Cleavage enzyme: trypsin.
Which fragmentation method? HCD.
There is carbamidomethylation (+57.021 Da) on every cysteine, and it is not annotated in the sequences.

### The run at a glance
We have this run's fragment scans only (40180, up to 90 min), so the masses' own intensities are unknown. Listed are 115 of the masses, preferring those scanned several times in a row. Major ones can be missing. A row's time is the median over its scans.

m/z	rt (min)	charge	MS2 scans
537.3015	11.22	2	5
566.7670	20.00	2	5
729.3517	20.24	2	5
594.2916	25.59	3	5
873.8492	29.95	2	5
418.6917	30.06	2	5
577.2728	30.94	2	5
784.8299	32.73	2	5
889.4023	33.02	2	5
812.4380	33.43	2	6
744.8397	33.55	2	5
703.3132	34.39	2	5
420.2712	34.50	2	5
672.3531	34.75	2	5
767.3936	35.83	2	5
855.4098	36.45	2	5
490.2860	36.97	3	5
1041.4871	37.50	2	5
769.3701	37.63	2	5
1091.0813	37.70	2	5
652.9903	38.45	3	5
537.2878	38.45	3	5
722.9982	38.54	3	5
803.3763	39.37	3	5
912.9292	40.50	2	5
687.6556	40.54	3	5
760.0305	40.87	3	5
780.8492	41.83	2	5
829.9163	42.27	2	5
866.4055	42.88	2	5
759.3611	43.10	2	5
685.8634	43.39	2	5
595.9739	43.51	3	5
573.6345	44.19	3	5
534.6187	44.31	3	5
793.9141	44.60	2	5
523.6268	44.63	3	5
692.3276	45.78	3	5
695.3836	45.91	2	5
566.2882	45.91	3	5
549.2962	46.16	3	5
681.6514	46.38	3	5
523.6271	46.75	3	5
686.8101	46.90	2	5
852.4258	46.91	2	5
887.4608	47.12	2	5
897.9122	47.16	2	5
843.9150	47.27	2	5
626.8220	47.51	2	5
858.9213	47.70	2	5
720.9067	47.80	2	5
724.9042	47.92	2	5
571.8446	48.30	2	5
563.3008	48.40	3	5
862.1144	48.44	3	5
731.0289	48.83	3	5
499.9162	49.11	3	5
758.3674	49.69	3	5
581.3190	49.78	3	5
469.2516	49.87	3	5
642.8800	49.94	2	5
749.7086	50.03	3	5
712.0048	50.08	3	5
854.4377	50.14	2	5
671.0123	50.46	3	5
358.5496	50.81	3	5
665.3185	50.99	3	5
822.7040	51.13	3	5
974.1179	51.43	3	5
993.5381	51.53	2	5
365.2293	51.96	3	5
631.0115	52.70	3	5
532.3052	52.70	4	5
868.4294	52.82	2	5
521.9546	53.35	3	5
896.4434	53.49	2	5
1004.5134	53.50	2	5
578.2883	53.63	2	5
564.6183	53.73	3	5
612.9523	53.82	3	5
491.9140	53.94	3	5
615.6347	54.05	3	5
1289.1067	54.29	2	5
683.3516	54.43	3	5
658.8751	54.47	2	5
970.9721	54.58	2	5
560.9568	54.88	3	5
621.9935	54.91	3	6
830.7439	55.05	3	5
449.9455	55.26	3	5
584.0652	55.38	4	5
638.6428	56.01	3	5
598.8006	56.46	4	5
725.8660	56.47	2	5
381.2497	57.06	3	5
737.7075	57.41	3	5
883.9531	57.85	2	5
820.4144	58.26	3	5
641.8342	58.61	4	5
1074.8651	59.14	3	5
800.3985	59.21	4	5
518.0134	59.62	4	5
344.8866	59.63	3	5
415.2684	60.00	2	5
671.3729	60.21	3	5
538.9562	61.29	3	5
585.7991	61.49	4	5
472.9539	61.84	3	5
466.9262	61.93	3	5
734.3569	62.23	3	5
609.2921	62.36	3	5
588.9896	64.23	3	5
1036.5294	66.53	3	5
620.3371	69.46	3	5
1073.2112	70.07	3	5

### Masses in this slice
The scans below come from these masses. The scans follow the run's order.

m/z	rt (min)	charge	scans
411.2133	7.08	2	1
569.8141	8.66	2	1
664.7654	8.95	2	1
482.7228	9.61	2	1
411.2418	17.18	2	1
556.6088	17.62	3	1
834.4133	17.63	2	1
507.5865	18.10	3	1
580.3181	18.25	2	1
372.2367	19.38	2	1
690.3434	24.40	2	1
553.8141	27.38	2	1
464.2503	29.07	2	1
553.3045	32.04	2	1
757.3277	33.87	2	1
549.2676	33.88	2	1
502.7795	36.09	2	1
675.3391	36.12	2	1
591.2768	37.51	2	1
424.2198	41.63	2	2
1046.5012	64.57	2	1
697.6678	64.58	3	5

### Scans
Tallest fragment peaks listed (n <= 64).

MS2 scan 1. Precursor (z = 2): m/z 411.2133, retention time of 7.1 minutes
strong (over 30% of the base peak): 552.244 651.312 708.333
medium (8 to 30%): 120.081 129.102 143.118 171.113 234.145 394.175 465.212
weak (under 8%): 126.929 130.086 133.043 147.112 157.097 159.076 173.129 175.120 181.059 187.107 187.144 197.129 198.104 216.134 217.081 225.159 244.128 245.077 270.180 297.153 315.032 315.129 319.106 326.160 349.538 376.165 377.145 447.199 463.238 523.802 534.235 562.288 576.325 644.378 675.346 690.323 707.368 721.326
Top hit: LGVSACSK - very high, 99%
Fragment matches: 129.102 is y1-H2O | 130.086 is y1-NH3 | 133.043 is Imm-C(cam) | 143.118 is a2 | 147.112 is y1 | 157.097 is internal GV | 159.076 is internal SA | 171.113 is b2 | 187.107 is internal VS | 216.134 is y2-H2O | 234.145 is y2 | 244.128 is internal GVS | 270.180 is b3 | 319.106 is internal SAC | 326.160 is y6++ | 376.165 is y3-H2O | 377.145 is y3-NH3 | 394.175 is y3 | 447.199 is y4-H2O | 465.212 is y4 | 534.235 is y5-H2O | 552.244 is y5 | 651.312 is y6 | 690.323 is y7-H2O | 708.333 is y7

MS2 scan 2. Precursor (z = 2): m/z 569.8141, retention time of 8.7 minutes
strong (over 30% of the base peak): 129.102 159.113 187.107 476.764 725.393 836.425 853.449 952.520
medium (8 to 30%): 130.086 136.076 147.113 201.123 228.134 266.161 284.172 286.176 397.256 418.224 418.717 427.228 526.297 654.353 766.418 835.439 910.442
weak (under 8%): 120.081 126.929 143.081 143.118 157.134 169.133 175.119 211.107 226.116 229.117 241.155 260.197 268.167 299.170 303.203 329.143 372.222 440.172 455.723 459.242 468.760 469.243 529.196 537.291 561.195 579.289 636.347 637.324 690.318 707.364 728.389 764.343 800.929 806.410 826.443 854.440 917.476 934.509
Top hit: SVVQAQELHK - very high, 99%
Fragment matches: 129.102 is y1-H2O | 130.086 is y1-NH3 | 147.113 is y1 | 159.113 is a2 | 187.107 is b2 | 228.134 is internal VQ | 266.161 is y2-H2O | 268.167 is b3-H2O | 284.172 is y2 | 286.176 is b3 | 299.170 is internal VQA | 329.143 is internal AQE | 397.256 is y3 | 418.224 is y7-H2O++ | 418.717 is y7-NH3++ | 427.228 is y7++ | 476.764 is y8++ | 526.297 is y4 | 636.347 is y5-H2O | 637.324 is y5-NH3 | 654.353 is y5 | 725.393 is y6 | 835.439 is y7-H2O | 836.425 is y7-NH3 | 853.449 is y7 | 934.509 is y8-H2O | 952.520 is y8

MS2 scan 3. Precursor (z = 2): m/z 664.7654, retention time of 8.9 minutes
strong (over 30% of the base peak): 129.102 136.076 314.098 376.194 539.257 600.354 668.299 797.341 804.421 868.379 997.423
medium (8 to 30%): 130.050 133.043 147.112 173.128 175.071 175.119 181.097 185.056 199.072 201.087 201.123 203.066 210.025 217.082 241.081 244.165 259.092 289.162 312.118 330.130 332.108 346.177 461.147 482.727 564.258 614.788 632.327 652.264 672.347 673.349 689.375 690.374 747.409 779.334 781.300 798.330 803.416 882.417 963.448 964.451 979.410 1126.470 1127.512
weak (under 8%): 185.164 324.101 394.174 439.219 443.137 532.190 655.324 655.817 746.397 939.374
Top hit: DSEEAEEYSGGR - very high, 99%
Fragment matches: 136.076 is Imm-Y | 175.071 is a2 | 175.119 is y1 | 185.056 is b2-H2O | 199.072 is internal SE-H2O | 201.087 is internal EA | 203.066 is b2 | 217.082 is internal SE | 241.081 is internal EE-H2O | 259.092 is internal EE | 289.162 is y3 | 312.118 is internal EEA-H2O | 314.098 is b3-H2O | 330.130 is internal EEA | 332.108 is b3 | 376.194 is y4 | 443.137 is b4-H2O | 461.147 is b4 | 532.190 is b5 | 539.257 is y5 | 668.299 is y6 | 779.334 is y7-H2O | 797.341 is y7 | 868.379 is y8 | 979.410 is y9-H2O | 997.423 is y9 | 1126.470 is y10

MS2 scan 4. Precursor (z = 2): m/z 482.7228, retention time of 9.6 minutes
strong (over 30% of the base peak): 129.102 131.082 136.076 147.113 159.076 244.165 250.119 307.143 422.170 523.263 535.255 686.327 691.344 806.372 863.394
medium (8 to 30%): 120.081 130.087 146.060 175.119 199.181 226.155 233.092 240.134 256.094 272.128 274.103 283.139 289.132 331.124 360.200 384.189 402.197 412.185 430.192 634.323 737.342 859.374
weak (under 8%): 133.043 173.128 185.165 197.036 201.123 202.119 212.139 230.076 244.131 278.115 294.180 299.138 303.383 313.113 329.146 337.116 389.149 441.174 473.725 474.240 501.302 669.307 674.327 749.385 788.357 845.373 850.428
Top hit: TGDGVIDCK - very high, 99%
Fragment matches: 129.102 is y1-H2O | 130.087 is y1-NH3 | 131.082 is a2 | 133.043 is Imm-C(cam) | 147.113 is y1 | 159.076 is b2 | 230.076 is internal GDG | 256.094 is b3-H2O | 274.103 is b3 | 289.132 is y2-H2O | 307.143 is y2 | 313.113 is b4-H2O | 329.146 is internal GDGV | 331.124 is b4 | 389.149 is internal IDC | 402.197 is a5 | 412.185 is b5-H2O | 422.170 is y3 | 430.192 is b5 | 535.255 is y4 | 634.323 is y5 | 691.344 is y6 | 788.357 is y7-H2O | 806.372 is y7 | 863.394 is y8

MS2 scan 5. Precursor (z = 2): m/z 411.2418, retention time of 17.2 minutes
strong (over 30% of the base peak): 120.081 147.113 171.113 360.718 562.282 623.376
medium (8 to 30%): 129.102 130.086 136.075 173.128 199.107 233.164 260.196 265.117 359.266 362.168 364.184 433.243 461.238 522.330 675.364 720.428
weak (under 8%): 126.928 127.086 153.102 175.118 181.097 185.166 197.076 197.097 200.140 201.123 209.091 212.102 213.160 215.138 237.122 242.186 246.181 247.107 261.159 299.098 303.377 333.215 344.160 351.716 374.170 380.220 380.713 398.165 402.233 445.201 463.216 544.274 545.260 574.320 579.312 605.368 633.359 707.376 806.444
Top hit: TPTYVIK - very high, 99%
Fragment matches: 129.102 is y1-H2O | 130.086 is y1-NH3 | 136.075 is Imm-Y | 147.113 is y1 | 171.113 is a2 | 181.097 is b2-H2O | 185.166 is internal VI-CO | 199.107 is b2 | 213.160 is internal VI | 237.122 is internal TY-CO | 242.186 is y2-H2O | 247.107 is internal TY-H2O | 260.196 is y2 | 265.117 is internal TY | 344.160 is internal PTY-H2O | 351.716 is y6-H2O++ | 359.266 is y3 | 360.718 is y6++ | 362.168 is internal PTY | 364.184 is internal TYV | 402.233 is p-H2O++ | 461.238 is internal PTYV | 463.216 is b4 | 522.330 is y4 | 544.274 is b5-H2O | 562.282 is b5 | 574.320 is internal PTYVI | 605.368 is y5-H2O | 623.376 is y5 | 675.364 is b6 | 720.428 is y6

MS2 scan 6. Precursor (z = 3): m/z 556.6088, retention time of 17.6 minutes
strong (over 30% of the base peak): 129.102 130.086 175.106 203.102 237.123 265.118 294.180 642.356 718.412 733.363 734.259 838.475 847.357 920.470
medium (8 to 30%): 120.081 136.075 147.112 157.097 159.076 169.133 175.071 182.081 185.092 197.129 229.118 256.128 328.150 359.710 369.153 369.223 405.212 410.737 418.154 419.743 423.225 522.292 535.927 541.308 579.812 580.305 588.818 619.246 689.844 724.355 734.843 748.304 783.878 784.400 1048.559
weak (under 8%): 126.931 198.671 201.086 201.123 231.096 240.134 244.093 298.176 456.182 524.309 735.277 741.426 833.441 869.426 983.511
Top hit: TTSSDQKSDPVVEFK - very high, 99%
Fragment matches: 120.081 is Imm-F | 129.102 is y1-H2O | 130.086 is y1-NH3 | 147.112 is y1 | 169.133 is internal PV-CO | 175.071 is internal SS | 175.106 is a2 | 185.092 is b2-H2O | 197.129 is internal PV | 201.123 is internal VE-CO | 203.102 is b2 | 229.118 is internal VE | 244.093 is internal DQ | 294.180 is y2 | 359.710 is y6++ | 405.212 is y3-H2O | 418.154 is internal SSDQ | 423.225 is y3 | 522.292 is y4 | 579.812 is y10-H2O++ | 580.305 is y10-NH3++ | 588.818 is y10++ | 689.844 is y12++ | 718.412 is y6 | 724.355 is y13-H2O++ | 733.363 is y13++ | 783.878 is y14++ | 833.441 is y7 | 920.470 is y8 | 1048.559 is y9

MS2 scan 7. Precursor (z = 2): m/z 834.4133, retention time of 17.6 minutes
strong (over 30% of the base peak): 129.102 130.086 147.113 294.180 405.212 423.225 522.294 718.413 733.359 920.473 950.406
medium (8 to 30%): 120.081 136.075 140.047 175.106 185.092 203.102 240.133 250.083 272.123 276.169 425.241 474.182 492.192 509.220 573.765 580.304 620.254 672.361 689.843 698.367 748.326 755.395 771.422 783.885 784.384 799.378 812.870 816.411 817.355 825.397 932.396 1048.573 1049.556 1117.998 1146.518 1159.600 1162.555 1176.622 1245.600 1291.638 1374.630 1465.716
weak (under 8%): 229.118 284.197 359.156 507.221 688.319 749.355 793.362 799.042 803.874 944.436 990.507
The same neutral mass as scan 6, at another charge and at about the same time. Shared peaks include that scan's y3, y4, y6, y8, y9, y12++, y13++ and y14++.
Top hit: TTSSDQKSDPVVEFK - very high, 99%
Fragment matches: 120.081 is Imm-F | 129.102 is y1-H2O | 130.086 is y1-NH3 | 147.113 is y1 | 175.106 is a2 | 185.092 is b2-H2O | 203.102 is b2 | 229.118 is internal VE | 272.123 is b3-H2O | 276.169 is y2-H2O | 294.180 is y2 | 359.156 is b4-H2O | 405.212 is y3-H2O | 423.225 is y3 | 425.241 is internal PVVE | 474.182 is b5-H2O | 492.192 is b5 | 522.294 is y4 | 573.765 is b11++ | 580.304 is y10-NH3++ | 620.254 is b6 | 689.843 is y12++ | 718.413 is y6 | 733.359 is y13++ | 783.885 is y14++ | 784.384 is y14++ 13C | 816.411 is y7-NH3 | 817.355 is b8-H2O | 825.397 is p-H2O++ | 920.473 is y8 | 932.396 is b9-H2O | 950.406 is b9 | 1048.573 is y9 | 1146.518 is b11 | 1159.600 is y10-NH3 | 1176.622 is y10 | 1245.600 is b12 | 1291.638 is y11 | 1374.630 is b13 | 1465.716 is y13

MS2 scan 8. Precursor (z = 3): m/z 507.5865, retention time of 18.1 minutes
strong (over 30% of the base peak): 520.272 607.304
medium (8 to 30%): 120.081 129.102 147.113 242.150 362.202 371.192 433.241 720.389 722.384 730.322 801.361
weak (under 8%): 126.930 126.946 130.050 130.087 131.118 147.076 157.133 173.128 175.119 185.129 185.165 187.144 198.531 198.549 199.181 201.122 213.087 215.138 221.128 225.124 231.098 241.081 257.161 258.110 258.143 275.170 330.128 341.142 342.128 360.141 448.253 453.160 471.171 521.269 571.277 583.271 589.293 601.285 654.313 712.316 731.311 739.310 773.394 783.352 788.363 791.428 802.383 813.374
Top hit: LQETEEALSSASQK - very high, 99%
Fragment matches: 129.102 is y1-H2O | 130.087 is y1-NH3 | 147.113 is y1 | 157.133 is internal AL-CO | 173.128 is internal LS-CO | 185.129 is internal AL | 201.122 is internal LS | 213.087 is internal ET-H2O | 225.124 is b2-NH3 | 231.098 is internal ET | 242.150 is b2 | 257.161 is y2-H2O | 258.110 is internal QE | 258.143 is y2-NH3 | 275.170 is y2 | 330.128 is internal EEA | 342.128 is internal ETE-H2O | 360.141 is internal ETE | 362.202 is y3 | 371.192 is b3 | 433.241 is y4 | 520.272 is y5 | 583.271 is b5-H2O | 589.293 is y6-H2O | 601.285 is b5 | 607.304 is y6 | 712.316 is b6-H2O | 720.389 is y7 | 730.322 is b6 | 783.352 is b7-H2O | 791.428 is y8 | 801.361 is b7

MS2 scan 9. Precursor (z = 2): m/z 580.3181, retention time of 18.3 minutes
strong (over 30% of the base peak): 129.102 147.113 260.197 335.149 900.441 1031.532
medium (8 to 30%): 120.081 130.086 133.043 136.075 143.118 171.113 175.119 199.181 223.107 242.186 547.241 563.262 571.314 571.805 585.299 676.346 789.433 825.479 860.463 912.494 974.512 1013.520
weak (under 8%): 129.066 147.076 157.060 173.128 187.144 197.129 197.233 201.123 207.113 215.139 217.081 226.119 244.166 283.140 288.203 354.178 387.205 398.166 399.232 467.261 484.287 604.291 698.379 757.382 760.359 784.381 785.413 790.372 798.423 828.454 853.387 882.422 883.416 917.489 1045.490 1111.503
Top hit: KGNALLLDCR - very high, 99%
Fragment matches: 133.043 is Imm-C(cam) | 175.119 is y1 | 283.140 is b3-NH3 | 335.149 is y2 | 354.178 is b4-NH3 | 467.261 is b5-NH3 | 484.287 is b5 | 563.262 is y4 | 571.314 is p-H2O++ | 571.805 is p-NH3++ | 676.346 is y5 | 789.433 is y6 | 825.479 is b8 | 860.463 is y7 | 974.512 is y8 | 1013.520 is y9-H2O | 1031.532 is y9

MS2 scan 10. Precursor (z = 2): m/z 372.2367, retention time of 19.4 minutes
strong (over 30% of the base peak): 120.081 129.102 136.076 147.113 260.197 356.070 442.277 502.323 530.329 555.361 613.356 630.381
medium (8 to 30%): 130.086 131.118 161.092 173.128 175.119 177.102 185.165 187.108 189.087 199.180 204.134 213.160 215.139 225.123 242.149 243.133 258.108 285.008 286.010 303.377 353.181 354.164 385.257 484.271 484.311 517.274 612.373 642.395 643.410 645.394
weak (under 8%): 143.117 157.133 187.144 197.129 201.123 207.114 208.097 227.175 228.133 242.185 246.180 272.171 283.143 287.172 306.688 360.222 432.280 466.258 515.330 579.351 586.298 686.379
Top hit: LAGLEIK - very low, 10%; else IAGIELK - very low, 10%; else LAGIELK - very low, 10%; else anything else - moderate, 70%
The sequence fits with Ile and with Leu.
Fragment matches, assuming the first: 129.102 is y1-H2O | 130.086 is y1-NH3 | 147.113 is y1 | 157.133 is a2 | 242.149 is b3 | 242.185 is y2-H2O | 260.197 is y2 | 306.688 is y6-H2O++ | 484.271 is b5 | 484.311 is y4-H2O | 502.323 is y4 | 579.351 is b6-H2O | 612.373 is y6-H2O | 613.356 is y6-NH3 | 630.381 is y6

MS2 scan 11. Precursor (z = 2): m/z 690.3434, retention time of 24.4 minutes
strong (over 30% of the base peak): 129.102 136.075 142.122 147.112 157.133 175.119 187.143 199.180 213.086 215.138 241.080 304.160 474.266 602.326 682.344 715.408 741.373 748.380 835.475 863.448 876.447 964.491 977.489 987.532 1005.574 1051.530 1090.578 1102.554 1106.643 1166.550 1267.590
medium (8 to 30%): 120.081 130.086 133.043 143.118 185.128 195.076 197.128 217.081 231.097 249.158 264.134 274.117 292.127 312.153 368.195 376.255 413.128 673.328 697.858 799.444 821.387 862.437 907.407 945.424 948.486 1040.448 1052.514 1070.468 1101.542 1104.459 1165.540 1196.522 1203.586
Top hit: ITDSTM(ox)LQGIER - very high, 99%
Fragment matches: 175.119 is y1 | 187.143 is a2 | 197.128 is b2-H2O | 215.138 is b2 | 304.160 is y2 | 312.153 is b3-H2O | 474.266 is y4 | 602.326 is y5 | 715.408 is y6 | 862.437 is y7 | 945.424 is b9-H2O | 1101.542 is y10-CH4SO | 1165.540 is y10

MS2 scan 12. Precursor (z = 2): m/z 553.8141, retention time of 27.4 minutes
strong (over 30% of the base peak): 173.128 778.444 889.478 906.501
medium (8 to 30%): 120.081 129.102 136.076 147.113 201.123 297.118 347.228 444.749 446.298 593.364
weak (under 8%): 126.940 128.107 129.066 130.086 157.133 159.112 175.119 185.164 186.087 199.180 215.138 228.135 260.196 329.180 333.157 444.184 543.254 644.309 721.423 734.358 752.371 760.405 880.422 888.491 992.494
Top hit: TVQGQFVSLK - very high, 99%
Fragment matches: 120.081 is Imm-F | 129.102 is y1-H2O | 130.086 is y1-NH3 | 147.113 is y1 | 173.128 is a2 | 186.087 is internal QG | 201.123 is b2 | 228.135 is internal VQ | 260.196 is y2 | 329.180 is b3 | 333.157 is internal GQF | 347.228 is y3 | 444.749 is y8-H2O++ | 446.298 is y4 | 593.364 is y5 | 644.309 is b6-NH3 | 721.423 is y6 | 778.444 is y7 | 888.491 is y8-H2O | 889.478 is y8-NH3 | 906.501 is y8

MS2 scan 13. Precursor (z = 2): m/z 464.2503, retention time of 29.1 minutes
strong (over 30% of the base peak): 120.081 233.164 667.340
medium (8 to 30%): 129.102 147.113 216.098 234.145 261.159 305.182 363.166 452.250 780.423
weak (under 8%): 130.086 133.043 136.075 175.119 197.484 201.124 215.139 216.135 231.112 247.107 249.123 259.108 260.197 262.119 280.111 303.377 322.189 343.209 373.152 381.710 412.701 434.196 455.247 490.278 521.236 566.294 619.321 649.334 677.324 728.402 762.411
Top hit: FLTNFASK - very high, 99%
Fragment matches: 120.081 is Imm-F | 129.102 is y1-H2O | 130.086 is y1-NH3 | 147.113 is y1 | 215.139 is internal LT | 216.098 is internal TN | 216.135 is y2-H2O | 233.164 is a2 | 234.145 is y2 | 261.159 is b2 | 262.119 is internal NF | 305.182 is y3 | 363.166 is internal TNF | 381.710 is y7-H2O++ | 452.250 is y4 | 455.247 is p-H2O++ | 566.294 is y5 | 649.334 is y6-H2O | 667.340 is y6 | 677.324 is b6-NH3 | 762.411 is y7-H2O | 780.423 is y7

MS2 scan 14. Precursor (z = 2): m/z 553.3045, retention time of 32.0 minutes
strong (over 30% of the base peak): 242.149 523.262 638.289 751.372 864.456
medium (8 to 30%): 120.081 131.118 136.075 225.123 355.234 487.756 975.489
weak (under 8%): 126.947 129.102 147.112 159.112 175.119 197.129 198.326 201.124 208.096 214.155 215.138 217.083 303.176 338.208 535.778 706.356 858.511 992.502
Top hit: LQLIDGYQR - very high, 99%
Fragment matches: 136.075 is Imm-Y | 175.119 is y1 | 214.155 is a2 | 225.123 is b2-NH3 | 242.149 is b2 | 303.176 is y2 | 338.208 is b3-NH3 | 355.234 is b3 | 487.756 is y8-H2O++ | 523.262 is y4 | 638.289 is y5 | 751.372 is y6 | 864.456 is y7 | 975.489 is y8-NH3

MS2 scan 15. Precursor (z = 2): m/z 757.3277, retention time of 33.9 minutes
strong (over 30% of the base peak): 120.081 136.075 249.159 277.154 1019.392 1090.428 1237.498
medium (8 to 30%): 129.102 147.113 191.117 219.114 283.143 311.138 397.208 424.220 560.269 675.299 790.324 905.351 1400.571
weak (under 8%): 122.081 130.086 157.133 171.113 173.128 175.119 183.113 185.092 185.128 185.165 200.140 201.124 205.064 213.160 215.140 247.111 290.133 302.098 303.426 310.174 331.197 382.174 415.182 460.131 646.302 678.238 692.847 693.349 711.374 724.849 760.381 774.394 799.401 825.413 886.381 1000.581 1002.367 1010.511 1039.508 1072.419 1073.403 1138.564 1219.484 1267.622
Top hit: IYFANDDDYSYK - very high, 99%
Fragment matches: 120.081 is Imm-F | 129.102 is y1-H2O | 130.086 is y1-NH3 | 136.075 is Imm-Y | 147.113 is y1 | 191.117 is internal FA-CO | 219.114 is internal FA | 249.159 is a2 | 277.154 is b2 | 283.143 is internal YF-CO | 310.174 is y2 | 311.138 is internal YF | 382.174 is internal YFA | 397.208 is y3 | 424.220 is b3 | 460.131 is internal NDDD | 560.269 is y4 | 675.299 is y5 | 790.324 is y6 | 905.351 is y7 | 1002.367 is y8-NH3 | 1019.392 is y8 | 1072.419 is y9-H2O | 1073.403 is y9-NH3 | 1090.428 is y9 | 1219.484 is y10-H2O | 1237.498 is y10 | 1400.571 is y11
Apparently also in the isolation window: DEGLVLIKPEESGK [z=2] - 302.098 is b3 | 415.182 is b4 | 646.302 is y6 | 774.394 is y7

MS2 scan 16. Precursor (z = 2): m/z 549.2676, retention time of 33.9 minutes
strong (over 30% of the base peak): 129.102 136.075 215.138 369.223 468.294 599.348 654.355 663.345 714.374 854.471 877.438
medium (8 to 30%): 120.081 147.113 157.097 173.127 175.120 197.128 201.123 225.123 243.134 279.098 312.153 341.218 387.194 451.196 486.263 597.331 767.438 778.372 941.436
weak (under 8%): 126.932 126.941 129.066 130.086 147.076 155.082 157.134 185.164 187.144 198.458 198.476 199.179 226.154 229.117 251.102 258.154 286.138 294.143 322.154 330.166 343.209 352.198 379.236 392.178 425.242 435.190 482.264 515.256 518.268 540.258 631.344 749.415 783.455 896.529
Top hit: GVYDLVEM(ox)R - very high, 99%
Fragment matches: 129.102 is a2 | 136.075 is Imm-Y | 157.097 is b2 | 175.120 is y1 | 258.154 is y2-CH4SO | 322.154 is y2 | 392.178 is internal YDL | 435.190 is b4 | 451.196 is y3 | 486.263 is y4-CH4SO | 540.258 is p-H2O++ | 599.348 is y5-CH4SO | 663.345 is y5 | 714.374 is y6-CH4SO | 778.372 is y6 | 877.438 is y7-CH4SO | 941.436 is y7
Apparently also in the isolation window: EISLGEVPPR [z=2] - 243.134 is b2 | 330.166 is b3 | 369.223 is y3 | 468.294 is y4 | 597.331 is y5 | 654.355 is y6 | 767.438 is y7 | 854.471 is y8

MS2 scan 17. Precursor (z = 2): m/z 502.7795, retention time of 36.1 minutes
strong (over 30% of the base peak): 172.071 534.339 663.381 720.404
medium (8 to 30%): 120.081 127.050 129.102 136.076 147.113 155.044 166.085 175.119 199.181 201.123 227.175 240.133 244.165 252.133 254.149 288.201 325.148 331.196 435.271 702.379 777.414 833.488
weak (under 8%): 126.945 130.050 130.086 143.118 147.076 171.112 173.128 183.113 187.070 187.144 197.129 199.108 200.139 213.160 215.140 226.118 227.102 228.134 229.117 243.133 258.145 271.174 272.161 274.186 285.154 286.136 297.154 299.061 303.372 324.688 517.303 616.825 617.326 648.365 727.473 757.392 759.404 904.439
Top hit: GNLGEVFIR - very high, 99%
Fragment matches: 120.081 is Imm-F | 143.118 is internal LG-CO | 155.044 is b2-NH3 | 171.112 is internal LG | 172.071 is b2 | 175.119 is y1 | 187.070 is internal GE | 200.139 is internal NL-CO | 201.123 is internal EV-CO | 228.134 is internal NL | 229.117 is internal EV | 271.174 is y2-NH3 | 285.154 is b3 | 288.201 is y2 | 325.148 is b4-NH3 | 435.271 is y3 | 534.339 is y4 | 663.381 is y5 | 720.404 is y6 | 833.488 is y7

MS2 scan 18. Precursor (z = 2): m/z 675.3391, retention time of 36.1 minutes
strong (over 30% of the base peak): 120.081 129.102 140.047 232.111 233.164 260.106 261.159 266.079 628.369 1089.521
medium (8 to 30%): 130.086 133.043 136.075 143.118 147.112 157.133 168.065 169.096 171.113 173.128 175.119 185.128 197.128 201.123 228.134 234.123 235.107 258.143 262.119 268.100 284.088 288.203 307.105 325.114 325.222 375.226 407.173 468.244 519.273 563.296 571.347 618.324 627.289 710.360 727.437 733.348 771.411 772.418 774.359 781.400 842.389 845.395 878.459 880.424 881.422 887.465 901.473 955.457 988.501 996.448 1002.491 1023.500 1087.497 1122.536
Top hit: FLSDCVGPVVEK - high, 90%
Fragment matches: 120.081 is Imm-F | 129.102 is y1-H2O | 130.086 is y1-NH3 | 133.043 is Imm-C(cam) | 147.112 is y1 | 233.164 is a2 | 258.143 is y2-H2O | 261.159 is b2 | 375.226 is y3 | 571.347 is y5 | 628.369 is y6 | 727.437 is y7 | 887.465 is y8 | 1002.491 is y9 | 1089.521 is y10

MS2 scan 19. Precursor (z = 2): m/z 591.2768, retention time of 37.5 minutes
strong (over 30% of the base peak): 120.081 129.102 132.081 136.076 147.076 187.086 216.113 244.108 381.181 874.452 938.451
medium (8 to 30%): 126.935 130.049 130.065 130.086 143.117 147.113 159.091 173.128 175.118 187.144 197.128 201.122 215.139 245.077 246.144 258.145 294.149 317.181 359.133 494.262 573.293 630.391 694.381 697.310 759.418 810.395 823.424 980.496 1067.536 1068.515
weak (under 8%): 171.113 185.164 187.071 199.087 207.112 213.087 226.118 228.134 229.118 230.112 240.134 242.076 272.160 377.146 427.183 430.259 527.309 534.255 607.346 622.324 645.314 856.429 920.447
Top hit: GWDESLLSM(ox)K - very high, 99%
Fragment matches: 129.102 is y1-H2O | 130.086 is y1-NH3 | 147.113 is y1 | 159.091 is Imm-W | 216.113 is a2 | 244.108 is b2 | 294.149 is y2 | 317.181 is y3-CH4SO | 359.133 is b3 | 381.181 is y3 | 494.262 is y4 | 607.346 is y5 | 694.381 is y6 | 823.424 is y7 | 874.452 is y8-CH4SO | 920.447 is y8-H2O | 938.451 is y8

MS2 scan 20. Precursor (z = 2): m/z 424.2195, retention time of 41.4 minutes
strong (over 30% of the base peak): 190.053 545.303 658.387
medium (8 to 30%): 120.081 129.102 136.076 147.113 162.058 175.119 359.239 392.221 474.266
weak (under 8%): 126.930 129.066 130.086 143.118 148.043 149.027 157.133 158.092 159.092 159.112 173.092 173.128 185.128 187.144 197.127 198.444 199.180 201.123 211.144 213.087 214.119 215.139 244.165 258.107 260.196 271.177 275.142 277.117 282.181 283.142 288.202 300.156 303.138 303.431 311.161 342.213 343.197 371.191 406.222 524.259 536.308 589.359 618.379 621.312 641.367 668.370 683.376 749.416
Top hit: (ac)-M(ox)IADALR - low, 50%; else (ac)-M(ox)LADAIR - low, 50%
The sequence fits with Ile and with Leu.
Fragment matches, assuming the first: 157.133 is internal IA-CO | 158.092 is y1-NH3 | 162.058 is a1 | 175.119 is y1 | 185.128 is internal IA | 190.053 is b1 | 258.107 is internal ADA | 271.177 is y2-NH3 | 275.142 is a2 | 288.202 is y2 | 300.156 is internal IAD | 303.138 is b2 | 342.213 is y3-NH3 | 359.239 is y3 | 371.191 is internal IADA | 392.221 is p-CH4SO++ | 474.266 is y4 | 545.303 is y5 | 641.367 is y6-NH3 | 658.387 is y6

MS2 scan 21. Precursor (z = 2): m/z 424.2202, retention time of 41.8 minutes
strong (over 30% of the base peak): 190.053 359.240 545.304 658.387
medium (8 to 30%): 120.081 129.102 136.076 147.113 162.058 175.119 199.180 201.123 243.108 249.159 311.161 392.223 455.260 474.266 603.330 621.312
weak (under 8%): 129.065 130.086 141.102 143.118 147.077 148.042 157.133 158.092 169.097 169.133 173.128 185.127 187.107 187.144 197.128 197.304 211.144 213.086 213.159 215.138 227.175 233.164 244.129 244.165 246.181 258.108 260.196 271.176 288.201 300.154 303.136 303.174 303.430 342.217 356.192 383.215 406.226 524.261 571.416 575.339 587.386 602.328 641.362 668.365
Top hit: (ac)-M(ox)IADALR - low, 50%; else (ac)-M(ox)LADAIR - low, 50%
The sequence fits with Ile and with Leu.
Fragment matches, assuming the first: 157.133 is internal IA-CO | 158.092 is y1-NH3 | 162.058 is a1 | 175.119 is y1 | 185.127 is internal IA | 190.053 is b1 | 258.108 is internal ADA | 271.176 is y2-NH3 | 288.201 is y2 | 300.154 is internal IAD | 303.136 is b2 | 359.240 is y3 | 392.223 is p-CH4SO++ | 474.266 is y4 | 545.304 is y5 | 641.362 is y6-NH3 | 658.387 is y6

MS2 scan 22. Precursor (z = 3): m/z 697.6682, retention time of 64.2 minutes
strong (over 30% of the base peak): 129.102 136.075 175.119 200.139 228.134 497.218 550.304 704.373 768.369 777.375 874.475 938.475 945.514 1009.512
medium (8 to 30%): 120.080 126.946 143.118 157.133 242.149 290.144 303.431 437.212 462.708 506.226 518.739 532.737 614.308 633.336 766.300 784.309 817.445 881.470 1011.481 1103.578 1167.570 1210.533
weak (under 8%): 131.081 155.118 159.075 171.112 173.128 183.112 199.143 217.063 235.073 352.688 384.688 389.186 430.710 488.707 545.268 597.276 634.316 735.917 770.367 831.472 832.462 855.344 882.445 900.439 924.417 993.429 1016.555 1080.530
Top hit: NIKEEYM(ox)SAAGLSMLFDR - very high, 99%
Fragment matches: 120.080 is Imm-F | 131.081 is internal SA-CO | 136.075 is Imm-Y | 143.118 is internal GL-CO | 159.075 is internal SA | 171.112 is internal GL | 175.119 is y1 | 200.139 is a2 | 217.063 is internal M(ox)S-H2O | 228.134 is b2 | 235.073 is internal M(ox)S | 242.149 is internal AGL | 290.144 is y2 | 384.688 is y6++ | 389.186 is b6++ | 437.212 is y3 | 462.708 is b7++ | 497.218 is b8-H2O++ | 506.226 is b8++ | 532.737 is b9-H2O++ | 550.304 is y4 | 614.308 is b5 | 768.369 is y6 | 777.375 is b6 | 881.470 is y7 | 924.417 is b7 | 938.475 is y8 | 993.429 is b8-H2O | 1009.512 is y9 | 1080.530 is y10 | 1167.570 is y11 | 1210.533 is b11

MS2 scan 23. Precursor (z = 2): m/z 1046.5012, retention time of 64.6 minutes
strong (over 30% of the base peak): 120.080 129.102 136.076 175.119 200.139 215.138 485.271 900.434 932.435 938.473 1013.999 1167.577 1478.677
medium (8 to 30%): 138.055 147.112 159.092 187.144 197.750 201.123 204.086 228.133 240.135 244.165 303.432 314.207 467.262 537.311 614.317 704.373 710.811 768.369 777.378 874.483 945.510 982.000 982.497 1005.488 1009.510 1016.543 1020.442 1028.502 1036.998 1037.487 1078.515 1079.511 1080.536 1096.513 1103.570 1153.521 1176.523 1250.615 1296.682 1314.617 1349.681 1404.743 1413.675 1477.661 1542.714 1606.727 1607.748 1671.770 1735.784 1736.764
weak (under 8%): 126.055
Top hit: NIKEEYM(ox)SAAGLSMLFDR as its M+1 isotope - very high, 99%
Fragment matches: 120.080 is Imm-F | 136.076 is Imm-Y | 175.119 is y1 | 200.139 is a2 | 201.123 is internal LS | 228.133 is b2 | 467.262 is b4-H2O | 485.271 is b4 | 614.317 is b5 | 768.369 is y6 | 777.378 is b6 | 900.434 is y16-CH4SO++ | 932.435 is y16++ | 938.473 is y8 | 1009.510 is y9 | 1013.999 is p-CH4SO++ | 1036.998 is p-H2O++ | 1037.487 is p-NH3++ | 1080.536 is y10 | 1153.521 is b10 | 1167.577 is y11 | 1250.615 is y12-CH4SO | 1314.617 is y12 | 1413.675 is y13-CH4SO | 1477.661 is y13 | 1478.677 is y13 13C | 1542.714 is y14-CH4SO | 1606.727 is y14 | 1671.770 is y15-CH4SO | 1735.784 is y15

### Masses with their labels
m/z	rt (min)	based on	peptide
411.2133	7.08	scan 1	LGVSACSK
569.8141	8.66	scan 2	SVVQAQELHK
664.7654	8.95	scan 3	DSEEAEEYSGGR
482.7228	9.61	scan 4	TGDGVIDCK
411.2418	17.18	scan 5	TPTYVIK
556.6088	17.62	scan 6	TTSSDQKSDPVVEFK
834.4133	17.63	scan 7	TTSSDQKSDPVVEFK
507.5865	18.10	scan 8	LQETEEALSSASQK
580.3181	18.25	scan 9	KGNALLLDCR
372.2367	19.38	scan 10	LAGLEIK (only a guess)
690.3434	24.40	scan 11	ITDSTM(ox)LQGIER
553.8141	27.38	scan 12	TVQGQFVSLK
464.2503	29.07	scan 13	FLTNFASK
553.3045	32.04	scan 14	LQLIDGYQR
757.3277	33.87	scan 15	IYFANDDDYSYK
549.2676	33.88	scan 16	GVYDLVEM(ox)R
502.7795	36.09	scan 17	GNLGEVFIR
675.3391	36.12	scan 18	FLSDCVGPVVEK
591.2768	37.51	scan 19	GWDESLLSM(ox)K
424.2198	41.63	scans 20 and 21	(ac)-M(ox)IADALR (I or L uncertain)
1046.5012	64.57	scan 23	NIKEEYM(ox)SAAGLSMLFDR as its M+1 isotope
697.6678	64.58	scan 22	NIKEEYM(ox)SAAGLSMLFDR